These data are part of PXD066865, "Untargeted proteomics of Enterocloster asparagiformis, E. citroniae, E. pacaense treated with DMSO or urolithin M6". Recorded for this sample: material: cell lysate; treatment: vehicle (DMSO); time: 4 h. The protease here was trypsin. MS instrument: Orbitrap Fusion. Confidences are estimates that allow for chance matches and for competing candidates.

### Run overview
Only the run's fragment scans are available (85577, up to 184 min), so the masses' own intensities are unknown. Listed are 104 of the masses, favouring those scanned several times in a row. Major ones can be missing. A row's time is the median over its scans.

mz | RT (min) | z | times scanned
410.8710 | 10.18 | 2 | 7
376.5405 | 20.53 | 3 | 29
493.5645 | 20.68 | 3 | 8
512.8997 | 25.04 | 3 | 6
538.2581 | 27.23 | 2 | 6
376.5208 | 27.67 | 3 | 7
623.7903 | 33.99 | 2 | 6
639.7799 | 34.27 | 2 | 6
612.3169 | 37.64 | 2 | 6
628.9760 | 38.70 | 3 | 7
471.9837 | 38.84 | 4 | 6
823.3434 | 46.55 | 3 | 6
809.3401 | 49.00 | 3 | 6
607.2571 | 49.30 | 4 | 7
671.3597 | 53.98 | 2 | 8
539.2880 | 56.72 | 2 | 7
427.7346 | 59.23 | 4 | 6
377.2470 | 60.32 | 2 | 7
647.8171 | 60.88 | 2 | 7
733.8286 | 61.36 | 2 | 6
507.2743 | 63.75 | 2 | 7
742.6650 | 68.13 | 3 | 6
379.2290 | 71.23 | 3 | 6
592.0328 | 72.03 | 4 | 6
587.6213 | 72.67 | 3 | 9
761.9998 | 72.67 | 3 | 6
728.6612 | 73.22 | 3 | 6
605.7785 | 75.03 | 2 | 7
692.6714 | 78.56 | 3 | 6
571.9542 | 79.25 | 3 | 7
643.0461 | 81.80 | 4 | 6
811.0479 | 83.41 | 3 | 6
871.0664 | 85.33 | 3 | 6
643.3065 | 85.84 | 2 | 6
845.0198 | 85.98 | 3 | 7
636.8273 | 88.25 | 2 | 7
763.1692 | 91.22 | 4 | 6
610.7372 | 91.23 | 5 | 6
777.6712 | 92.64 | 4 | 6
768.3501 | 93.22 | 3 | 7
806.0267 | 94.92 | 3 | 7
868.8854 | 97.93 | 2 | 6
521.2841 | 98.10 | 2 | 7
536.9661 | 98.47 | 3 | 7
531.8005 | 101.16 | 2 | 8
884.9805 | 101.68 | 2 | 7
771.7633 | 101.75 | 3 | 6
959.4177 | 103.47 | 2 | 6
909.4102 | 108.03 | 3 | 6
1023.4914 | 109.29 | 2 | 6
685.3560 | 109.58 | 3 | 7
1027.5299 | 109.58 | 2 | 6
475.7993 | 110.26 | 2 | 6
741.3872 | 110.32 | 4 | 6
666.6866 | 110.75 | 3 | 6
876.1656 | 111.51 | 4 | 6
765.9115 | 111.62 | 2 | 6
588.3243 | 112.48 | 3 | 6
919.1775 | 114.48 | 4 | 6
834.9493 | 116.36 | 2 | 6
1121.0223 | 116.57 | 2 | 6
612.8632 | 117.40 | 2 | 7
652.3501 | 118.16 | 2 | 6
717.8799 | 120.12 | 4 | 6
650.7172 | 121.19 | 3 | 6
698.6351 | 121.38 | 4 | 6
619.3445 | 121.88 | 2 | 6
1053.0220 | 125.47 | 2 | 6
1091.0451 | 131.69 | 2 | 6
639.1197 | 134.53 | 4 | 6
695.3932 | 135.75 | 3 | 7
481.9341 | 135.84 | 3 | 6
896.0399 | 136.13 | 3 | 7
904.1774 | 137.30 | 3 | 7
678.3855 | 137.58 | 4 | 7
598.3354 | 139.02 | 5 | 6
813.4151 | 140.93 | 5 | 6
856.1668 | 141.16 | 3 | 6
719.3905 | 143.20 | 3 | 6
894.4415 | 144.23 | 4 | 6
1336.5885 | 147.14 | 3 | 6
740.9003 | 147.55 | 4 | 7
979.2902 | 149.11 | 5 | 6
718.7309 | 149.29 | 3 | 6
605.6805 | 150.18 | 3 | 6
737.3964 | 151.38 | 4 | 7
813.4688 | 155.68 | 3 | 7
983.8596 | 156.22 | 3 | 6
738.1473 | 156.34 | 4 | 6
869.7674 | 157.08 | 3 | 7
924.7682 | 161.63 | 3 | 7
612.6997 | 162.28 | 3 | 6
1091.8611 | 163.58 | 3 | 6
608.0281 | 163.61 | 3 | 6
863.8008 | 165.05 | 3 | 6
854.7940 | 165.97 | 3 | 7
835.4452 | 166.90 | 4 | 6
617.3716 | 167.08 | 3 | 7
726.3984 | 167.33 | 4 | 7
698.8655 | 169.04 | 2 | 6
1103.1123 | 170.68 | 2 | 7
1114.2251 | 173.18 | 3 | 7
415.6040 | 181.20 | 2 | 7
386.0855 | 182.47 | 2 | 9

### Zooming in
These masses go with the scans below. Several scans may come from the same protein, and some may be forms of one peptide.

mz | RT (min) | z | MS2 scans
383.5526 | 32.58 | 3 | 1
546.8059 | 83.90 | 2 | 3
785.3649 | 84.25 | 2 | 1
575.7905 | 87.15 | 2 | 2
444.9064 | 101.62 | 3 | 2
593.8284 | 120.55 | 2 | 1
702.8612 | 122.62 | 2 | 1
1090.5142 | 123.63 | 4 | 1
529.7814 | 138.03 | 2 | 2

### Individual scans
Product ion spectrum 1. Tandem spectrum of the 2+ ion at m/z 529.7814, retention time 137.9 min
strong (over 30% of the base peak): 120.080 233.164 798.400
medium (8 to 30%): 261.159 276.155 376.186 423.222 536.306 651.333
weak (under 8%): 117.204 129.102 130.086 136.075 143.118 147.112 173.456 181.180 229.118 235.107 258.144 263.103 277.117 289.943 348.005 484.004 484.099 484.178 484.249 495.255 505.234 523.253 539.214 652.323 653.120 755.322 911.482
Explained peaks: 147.112 is y1 +K | 276.155 is y2 +E | 423.222 is y3 +F | 536.306 is y4 +L | 651.333 is y5 +D | 798.400 is y6 +F | 911.482 is y7 +I | 261.159 is b2 +FI | 523.253 is b4 +FD | 129.102 is y1-H2O | 130.086 is y1-NH3 | 258.144 is y2-H2O | 233.164 is a2 | 495.255 is a4 | 229.118 is int(DL) | 235.107 is int(FD-CO) | 263.103 is int(FD) | 277.117 is int(FE) | 376.186 is int(IFD) | 120.080 is imm F
Proposed sequence: FIFDLFEK
Estimated confidence: secure, 99%

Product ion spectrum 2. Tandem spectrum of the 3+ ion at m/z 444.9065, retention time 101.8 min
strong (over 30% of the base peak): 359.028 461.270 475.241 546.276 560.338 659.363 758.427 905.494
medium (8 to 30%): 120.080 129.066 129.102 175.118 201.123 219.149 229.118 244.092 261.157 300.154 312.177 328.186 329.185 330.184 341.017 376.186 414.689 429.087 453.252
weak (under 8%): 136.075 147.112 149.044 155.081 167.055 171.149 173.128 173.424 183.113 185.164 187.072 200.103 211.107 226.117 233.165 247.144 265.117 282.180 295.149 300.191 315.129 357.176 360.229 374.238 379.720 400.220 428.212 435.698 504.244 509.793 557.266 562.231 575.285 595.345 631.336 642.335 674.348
Explained peaks: 175.118 is y1 +R | 312.177 is y2 +H | 475.241 is y3 +Y | 546.276 is y4 +A | 659.363 is y5 +L | 330.184 is y5^2 | 758.427 is y6 +V | 379.720 is y6^2 | 905.494 is y7 +F | 453.252 is y7^2 | 509.793 is y8^2 +L | 631.336 is y11^2 +GAD | 129.066 is b2 +AG | 200.103 is b3 +A | 315.129 is b4 +D | 428.212 is b5 +L | 575.285 is b6 +F | 674.348 is b7 +V | 295.149 is y2-NH3 | 642.335 is y5-NH3 | 557.266 is b6-H2O | 400.220 is a5 | 187.072 is int(AD) | 201.123 is int(DL-CO) | 219.149 is int(FV-CO) | 229.118 is int(DL) | 233.165 is int(LF-CO) | 244.092 is int(GAD) | 247.144 is int(FV) | 261.157 is int(LF) | 300.154 is int(ADL) | 357.176 is int(GADL) | 360.229 is int(LFV) | 376.186 is int(DLF) | 120.080 is imm F | 136.075 is imm Y
Proposed sequence: AGADLFVLAYHR
Estimated confidence: secure, 99%

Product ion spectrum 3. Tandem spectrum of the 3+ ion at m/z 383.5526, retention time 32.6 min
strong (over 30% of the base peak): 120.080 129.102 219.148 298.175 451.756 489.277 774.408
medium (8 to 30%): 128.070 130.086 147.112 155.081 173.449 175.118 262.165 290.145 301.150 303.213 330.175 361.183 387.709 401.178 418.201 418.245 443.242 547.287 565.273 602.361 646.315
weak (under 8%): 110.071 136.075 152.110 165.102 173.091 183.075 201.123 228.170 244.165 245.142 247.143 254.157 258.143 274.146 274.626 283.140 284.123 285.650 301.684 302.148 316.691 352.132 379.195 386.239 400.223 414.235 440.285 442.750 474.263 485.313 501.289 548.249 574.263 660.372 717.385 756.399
Explained peaks: 147.112 is y1 +K | 303.213 is y2 +R | 152.110 is y2^2 | 418.245 is y3 +D | 489.277 is y4 +A | 245.142 is y4^2 | 602.361 is y5 +I | 301.684 is y5^2 | 717.385 is y6 +D | 774.408 is y7 +G | 387.709 is y7^2 | 451.756 is y8^2 +K | 501.289 is y9^2 +V | 247.143 is b2 +FV | 547.287 is b5 +KGD | 274.146 is b5^2 | 660.372 is b6 +I | 129.102 is y1-H2O | 130.086 is y1-NH3 | 756.399 is y7-H2O | 379.195 is y7-NH3^2 | 442.750 is y8-H2O^2 | 443.242 is y8-NH3^2 | 219.148 is a2 | 228.170 is int(VK) | 301.150 is int(KGD) | 414.235 is int(KGDI) | 120.080 is imm F
Proposed sequence: FVKGDIADRK
Estimated confidence: secure, 99%

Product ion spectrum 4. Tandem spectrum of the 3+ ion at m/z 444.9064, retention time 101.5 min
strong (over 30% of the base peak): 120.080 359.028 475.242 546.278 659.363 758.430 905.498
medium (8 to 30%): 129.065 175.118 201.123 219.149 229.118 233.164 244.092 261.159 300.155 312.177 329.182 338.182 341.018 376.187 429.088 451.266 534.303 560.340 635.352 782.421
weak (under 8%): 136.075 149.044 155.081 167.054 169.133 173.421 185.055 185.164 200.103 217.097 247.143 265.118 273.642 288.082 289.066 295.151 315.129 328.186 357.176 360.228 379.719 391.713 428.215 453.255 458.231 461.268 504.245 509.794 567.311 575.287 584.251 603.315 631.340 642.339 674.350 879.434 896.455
Same precursor as scan 2 and at about the same time. The peaks in common include scan 2's y4, y5, y6, y6^2, y7, y7^2, y8^2 and y11^2.
Explained peaks: 175.118 is y1 +R | 312.177 is y2 +H | 475.242 is y3 +Y | 546.278 is y4 +A | 273.642 is y4^2 | 659.363 is y5 +L | 758.430 is y6 +V | 379.719 is y6^2 | 905.498 is y7 +F | 453.255 is y7^2 | 509.794 is y8^2 +L | 567.311 is y9^2 +D | 631.340 is y11^2 +GA | 129.065 is b2 +AG | 200.103 is b3 +A | 315.129 is b4 +D | 428.215 is b5 +L | 575.287 is b6 +F | 674.350 is b7 +V | 295.151 is y2-NH3 | 642.339 is y5-NH3 | 201.123 is int(DL-CO) | 219.149 is int(FV-CO) | 229.118 is int(DL) | 233.164 is int(LF-CO) | 244.092 is int(GAD) | 247.143 is int(FV) | 261.159 is int(LF) | 300.155 is int(ADL) | 357.176 is int(GADL) | 360.228 is int(LFV) | 376.187 is int(DLF) | 120.080 is imm F | 136.075 is imm Y
Proposed sequence: AGADLFVLAYHR
Estimated confidence: secure, 99%

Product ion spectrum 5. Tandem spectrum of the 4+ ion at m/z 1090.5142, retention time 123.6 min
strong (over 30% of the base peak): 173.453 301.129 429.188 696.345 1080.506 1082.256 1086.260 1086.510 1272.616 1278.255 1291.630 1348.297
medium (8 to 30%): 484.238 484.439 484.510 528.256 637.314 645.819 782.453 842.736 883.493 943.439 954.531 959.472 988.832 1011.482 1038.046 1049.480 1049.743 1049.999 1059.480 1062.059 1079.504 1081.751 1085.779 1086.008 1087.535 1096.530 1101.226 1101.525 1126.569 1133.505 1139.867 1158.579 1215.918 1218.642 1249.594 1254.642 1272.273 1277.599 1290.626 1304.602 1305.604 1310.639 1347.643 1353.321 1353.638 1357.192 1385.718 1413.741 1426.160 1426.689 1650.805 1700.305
Explained peaks: 943.439 is y9 | 1080.506 is y10 +H | 1290.626 is y12 +PL | 645.819 is y12^2 | 696.345 is y13^2 +T | 1079.504 is y19^2 | 842.736 is y22^3 +RPD | 988.832 is y26^3 | 1277.599 is y34^3 | 1310.639 is y35^3 +V | 1353.321 is y36^3 +Q | 301.129 is b2 +YH | 429.188 is b3 +Q | 528.256 is b4 +V | 1059.480 is b9 | 1304.602 is b22^2 | 1272.616 is y12-H2O | 637.314 is y12-NH3^2 | 1085.779 is precursor-H2O^4 | 1086.008 is precursor-NH3^4 | 1086.260 is precursor-NH3^4+i | 1086.510 is precursor-NH3^4+2i | 1291.630 is y12+i
Proposed sequence: YHQVSTDEVYGDLPLDRPDLFFTEETPLHTSSPYSSSK with an M+1 precursor
Estimated confidence: outside chance, 30%

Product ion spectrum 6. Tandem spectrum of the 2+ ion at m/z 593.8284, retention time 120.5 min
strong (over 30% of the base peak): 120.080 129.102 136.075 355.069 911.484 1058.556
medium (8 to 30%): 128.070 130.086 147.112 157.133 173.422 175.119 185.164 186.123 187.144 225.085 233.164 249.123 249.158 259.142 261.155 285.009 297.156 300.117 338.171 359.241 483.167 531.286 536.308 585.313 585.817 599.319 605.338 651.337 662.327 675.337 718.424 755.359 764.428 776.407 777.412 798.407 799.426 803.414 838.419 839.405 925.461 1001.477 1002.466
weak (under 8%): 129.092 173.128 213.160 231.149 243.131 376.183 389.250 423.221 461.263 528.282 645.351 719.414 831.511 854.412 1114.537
Against scan 1, the neutral mass is about 128.09 Da heavier. The peaks in common include scan 1's y1, y3, y4, y6 and y7. Moved by the same mass: scan 1's b2 to 389.250 (b3 here), b4 to 651.337 (b5 here).
Explained peaks: 147.112 is y1 +K | 423.221 is y3 +FE | 536.308 is y4 +L | 798.407 is y6 +FD | 911.484 is y7 +I | 1058.556 is y8 +F | 389.250 is b3 +KFI | 651.337 is b5 +FD | 764.428 is b6 +L | 129.102 is y1-H2O | 130.086 is y1-NH3 | 259.142 is b2-NH3 | 585.313 is precursor-NH3^2 | 376.183 is int(IFD) | 120.080 is imm F | 585.817 is precursor-NH3^2+i
Proposed sequence: KFIFDLFEK
Estimated confidence: secure, 99%

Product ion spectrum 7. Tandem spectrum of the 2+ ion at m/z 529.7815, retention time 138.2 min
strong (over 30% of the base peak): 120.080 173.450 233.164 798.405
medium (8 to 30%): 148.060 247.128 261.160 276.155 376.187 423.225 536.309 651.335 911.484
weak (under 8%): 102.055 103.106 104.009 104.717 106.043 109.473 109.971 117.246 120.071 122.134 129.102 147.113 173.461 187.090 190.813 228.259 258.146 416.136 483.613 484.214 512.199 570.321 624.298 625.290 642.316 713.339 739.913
Same precursor as scan 1 and at about the same time. The peaks in common include that scan's b2, y1, y2, y3, y4, y5, y6 and y7.
Explained peaks: 147.113 is y1 +K | 276.155 is y2 +E | 423.225 is y3 +F | 536.309 is y4 +L | 651.335 is y5 +D | 798.405 is y6 +F | 911.484 is y7 +I | 261.160 is b2 +FI | 129.102 is y1-H2O | 258.146 is y2-H2O | 233.164 is a2 | 376.187 is int(IFD) | 102.055 is imm E | 120.080 is imm F
Proposed sequence: FIFDLFEK
Estimated confidence: secure, 99%

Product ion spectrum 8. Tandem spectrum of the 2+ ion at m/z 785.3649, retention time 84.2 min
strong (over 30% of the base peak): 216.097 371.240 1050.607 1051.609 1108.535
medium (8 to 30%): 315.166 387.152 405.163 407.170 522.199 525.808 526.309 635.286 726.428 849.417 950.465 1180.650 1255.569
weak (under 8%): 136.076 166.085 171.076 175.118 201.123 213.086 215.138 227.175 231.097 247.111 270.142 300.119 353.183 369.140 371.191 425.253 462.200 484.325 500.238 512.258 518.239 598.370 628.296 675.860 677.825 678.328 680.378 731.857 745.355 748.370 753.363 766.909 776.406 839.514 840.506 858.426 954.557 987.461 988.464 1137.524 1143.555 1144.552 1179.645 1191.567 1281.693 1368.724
Explained peaks: 175.118 is y1 +R | 407.170 is y3 +AC[+58.0055] | 522.199 is y4 +D | 635.286 is y5 +L | 748.370 is y6 +L | 849.417 is y7 +T | 950.465 is y8 +T | 1108.535 is y10 +GT | 1255.569 is y11 +M[+15.9949] | 628.296 is y11^2 | 677.825 is y12^2 +V | 216.097 is b2 +TN | 315.166 is b3 +V | 462.200 is b4 +M[+15.9949] | 1191.567 is y11-CH4SO | 678.328 is y12^2+i
Proposed sequence: TNVM[+15.9949]GTTTLLDAC[+58.0055]R
Estimated confidence: probable, 90%
Probable second peptide in the scan: ISSTEPNLQNIPVR, charge 2, m/z 784.43; its peaks: 201.123 is b2 | 371.240 is y3 | 484.325 is y4 | 598.370 is y5 | 726.428 is y6 | 839.514 is y7 | 1050.607 is y9 | 1179.645 is y10

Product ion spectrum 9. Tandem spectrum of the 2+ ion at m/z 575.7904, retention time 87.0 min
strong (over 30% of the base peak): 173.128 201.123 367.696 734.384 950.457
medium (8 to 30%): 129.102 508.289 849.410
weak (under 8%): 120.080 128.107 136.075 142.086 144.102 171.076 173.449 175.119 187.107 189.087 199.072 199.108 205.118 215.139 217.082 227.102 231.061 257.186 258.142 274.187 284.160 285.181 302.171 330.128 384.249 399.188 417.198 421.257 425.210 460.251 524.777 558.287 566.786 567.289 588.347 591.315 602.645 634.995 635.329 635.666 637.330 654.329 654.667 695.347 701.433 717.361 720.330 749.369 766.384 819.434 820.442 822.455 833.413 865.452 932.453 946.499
Explained peaks: 175.119 is y1 +R | 274.187 is y2 +V | 421.257 is y3 +F | 508.289 is y4 +S | 637.330 is y5 +E | 734.384 is y6 +P | 367.696 is y6^2 | 849.410 is y7 +D | 425.210 is y7^2 | 950.457 is y8 +T | 201.123 is b2 +SI | 302.171 is b3 +T | 417.198 is b4 +D | 717.361 is y6-NH3 | 932.453 is y8-H2O | 284.160 is b3-H2O | 399.188 is b4-H2O | 173.128 is a2 | 566.786 is precursor-H2O^2 | 189.087 is int(TD-CO) | 199.072 is int(TD-H2O) | 199.108 is int(PE-CO) | 215.139 is int(IT) | 217.082 is int(TD) | 227.102 is int(PE) | 120.080 is imm F | 567.289 is precursor-H2O^2+i
Proposed sequence: SITDPESFVR
Estimated confidence: secure, 99%

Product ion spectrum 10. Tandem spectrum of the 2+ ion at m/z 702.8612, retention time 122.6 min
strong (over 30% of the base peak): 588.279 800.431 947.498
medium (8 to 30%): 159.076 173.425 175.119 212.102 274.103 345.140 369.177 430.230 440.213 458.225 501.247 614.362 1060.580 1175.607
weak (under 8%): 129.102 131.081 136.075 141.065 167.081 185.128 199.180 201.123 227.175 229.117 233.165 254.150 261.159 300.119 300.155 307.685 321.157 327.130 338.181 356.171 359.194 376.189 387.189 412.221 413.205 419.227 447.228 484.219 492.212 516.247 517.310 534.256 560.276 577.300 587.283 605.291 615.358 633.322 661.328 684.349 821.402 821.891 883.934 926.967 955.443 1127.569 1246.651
Explained peaks: 175.119 is y1 +R | 338.181 is y2 +Y | 501.247 is y3 +Y | 588.279 is y4 +S | 800.431 is y6 +VL | 947.498 is y7 +F | 1060.580 is y8 +L | 1175.607 is y9 +D | 1246.651 is y10 +A | 159.076 is b2 +AS | 345.140 is b4 +AD | 458.225 is b5 +L | 605.291 is b6 +F | 321.157 is y2-NH3 | 484.219 is y3-NH3 | 141.065 is b2-H2O | 212.102 is b3-H2O | 327.130 is b4-H2O | 440.213 is b5-H2O | 587.283 is b6-H2O | 131.081 is a2 | 430.230 is a5 | 577.300 is a6 | 201.123 is int(LS) | 229.117 is int(DL) | 233.165 is int(LF-CO) | 261.159 is int(LF) | 274.103 is int(SAD) | 300.155 is int(ADL) | 376.189 is int(DLF) | 387.189 is int(SADL) | 136.075 is imm Y
Proposed sequence: ASADLFVLSYYR
Estimated confidence: secure, 99%

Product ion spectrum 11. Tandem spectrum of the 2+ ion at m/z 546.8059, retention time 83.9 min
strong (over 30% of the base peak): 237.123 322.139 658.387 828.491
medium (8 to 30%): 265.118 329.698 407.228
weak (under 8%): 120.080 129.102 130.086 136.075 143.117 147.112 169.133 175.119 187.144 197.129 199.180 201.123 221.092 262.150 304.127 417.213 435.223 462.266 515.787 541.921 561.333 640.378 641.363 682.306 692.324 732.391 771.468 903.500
Explained peaks: 175.119 is y1 +R | 262.150 is y2 +S | 462.266 is y4 +TV | 561.333 is y5 +V | 658.387 is y6 +P | 329.698 is y6^2 | 771.468 is y7 +L | 828.491 is y8 +G | 265.118 is b2 +TY | 322.139 is b3 +G | 435.223 is b4 +L | 732.391 is b7 +PVT | 640.378 is y6-H2O | 641.363 is y6-NH3 | 304.127 is b3-H2O | 417.213 is b4-H2O | 237.123 is a2 | 407.228 is a4 | 169.133 is int(PV-CO) | 197.129 is int(PV) | 201.123 is int(VT) | 221.092 is int(YG) | 136.075 is imm Y
Proposed sequence: TYGLPVTVSR
Estimated confidence: secure, 99%

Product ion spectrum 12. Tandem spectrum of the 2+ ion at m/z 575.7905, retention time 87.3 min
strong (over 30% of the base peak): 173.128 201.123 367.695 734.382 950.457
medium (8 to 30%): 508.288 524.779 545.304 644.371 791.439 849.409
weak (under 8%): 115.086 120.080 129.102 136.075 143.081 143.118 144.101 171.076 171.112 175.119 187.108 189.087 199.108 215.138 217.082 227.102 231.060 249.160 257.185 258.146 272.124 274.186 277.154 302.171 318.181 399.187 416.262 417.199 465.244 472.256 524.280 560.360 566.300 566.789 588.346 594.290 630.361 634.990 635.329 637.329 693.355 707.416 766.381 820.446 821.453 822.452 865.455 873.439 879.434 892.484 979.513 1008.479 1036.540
The same precursor as scan 9 and at about the same time. Shared peaks include that scan's y1, y2, y4, y5, y6, y6^2, y7 and y8.
Explained peaks: 175.119 is y1 +R | 274.186 is y2 +V | 508.288 is y4 +SF | 637.329 is y5 +E | 734.382 is y6 +P | 367.695 is y6^2 | 849.409 is y7 +D | 950.457 is y8 +T | 201.123 is b2 +SI | 302.171 is b3 +T | 417.199 is b4 +D | 399.187 is b4-H2O | 173.128 is a2 | 566.789 is precursor-H2O^2 | 189.087 is int(TD-CO) | 199.108 is int(PE-CO) | 215.138 is int(IT) | 217.082 is int(TD) | 227.102 is int(PE) | 120.080 is imm F
Proposed sequence: SITDPESFVR
Estimated confidence: secure, 99%
Probable second peptide in the scan: LGSTFVEQLR, charge 2, m/z 575.32; its peaks: 171.112 is b2 | 258.146 is b3 | 416.262 is y3 | 545.304 is y4 | 644.371 is y5 | 791.439 is y6 | 892.484 is y7 | 979.513 is y8 | 1036.540 is y9

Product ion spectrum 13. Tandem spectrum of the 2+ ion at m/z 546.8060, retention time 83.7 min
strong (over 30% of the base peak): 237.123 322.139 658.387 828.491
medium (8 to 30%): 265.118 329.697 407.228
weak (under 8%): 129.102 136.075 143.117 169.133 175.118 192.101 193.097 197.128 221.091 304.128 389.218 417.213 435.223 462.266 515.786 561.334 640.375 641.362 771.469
The same precursor as scan 11 and at about the same time. Recurring here: that scan's b4, y1, y4, y5, y6, y6^2, y7 and y8.
Explained peaks: 175.118 is y1 +R | 462.266 is y4 +TVS | 561.334 is y5 +V | 658.387 is y6 +P | 329.697 is y6^2 | 771.469 is y7 +L | 828.491 is y8 +G | 265.118 is b2 +TY | 322.139 is b3 +G | 435.223 is b4 +L | 640.375 is y6-H2O | 641.362 is y6-NH3 | 304.128 is b3-H2O | 417.213 is b4-H2O | 237.123 is a2 | 407.228 is a4 | 169.133 is int(PV-CO) | 193.097 is int(YG-CO) | 197.128 is int(PV) | 221.091 is int(YG) | 136.075 is imm Y
Proposed sequence: TYGLPVTVSR
Estimated confidence: secure, 99%

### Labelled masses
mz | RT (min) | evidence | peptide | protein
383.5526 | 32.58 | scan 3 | FVKGDIADRK | dTDP-glucose 4,6-dehydratase (A0ABV2FZ57)
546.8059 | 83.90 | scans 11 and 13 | TYGLPVTVSR | dTDP-glucose 4,6-dehydratase (A0ABV2FZ57)
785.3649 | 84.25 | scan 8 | TNVM[+15.9949]GTTTLLDAC[+58.0055]R | dTDP-glucose 4,6-dehydratase (A0ABV2FZ57)
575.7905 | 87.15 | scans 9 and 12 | SITDPESFVR | dTDP-glucose 4,6-dehydratase (A0ABV2FZ57)
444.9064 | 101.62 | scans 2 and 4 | AGADLFVLAYHR | dTDP-glucose 4,6-dehydratase (A0ABV2FZ57)
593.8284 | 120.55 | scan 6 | KFIFDLFEK | dTDP-glucose 4,6-dehydratase (A0ABV2FZ57)
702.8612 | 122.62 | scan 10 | ASADLFVLSYYR | a variant or close relative of dTDP-glucose 4,6-dehydratase (A0ABV2FZ57)
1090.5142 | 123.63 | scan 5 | YHQVSTDEVYGDLPLDRPDLFFTEETPLHTSSPYSSSK with an M+1 precursor (only a guess) | dTDP-glucose 4,6-dehydratase (A0ABV2FZ57), if the peptide is right
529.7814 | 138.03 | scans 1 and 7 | FIFDLFEK | dTDP-glucose 4,6-dehydratase (A0ABV2FZ57)

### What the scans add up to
- Scans 1, 2, 3, 4, 6, 7, 8, 9, 10, 11, 12 and 13: 8 peptides of dTDP-glucose 4,6-dehydratase (ABID13_002969, A0ABV2FZ57, Enterocloster citroniae) or of its close relatives. Scan 5 may belong here too.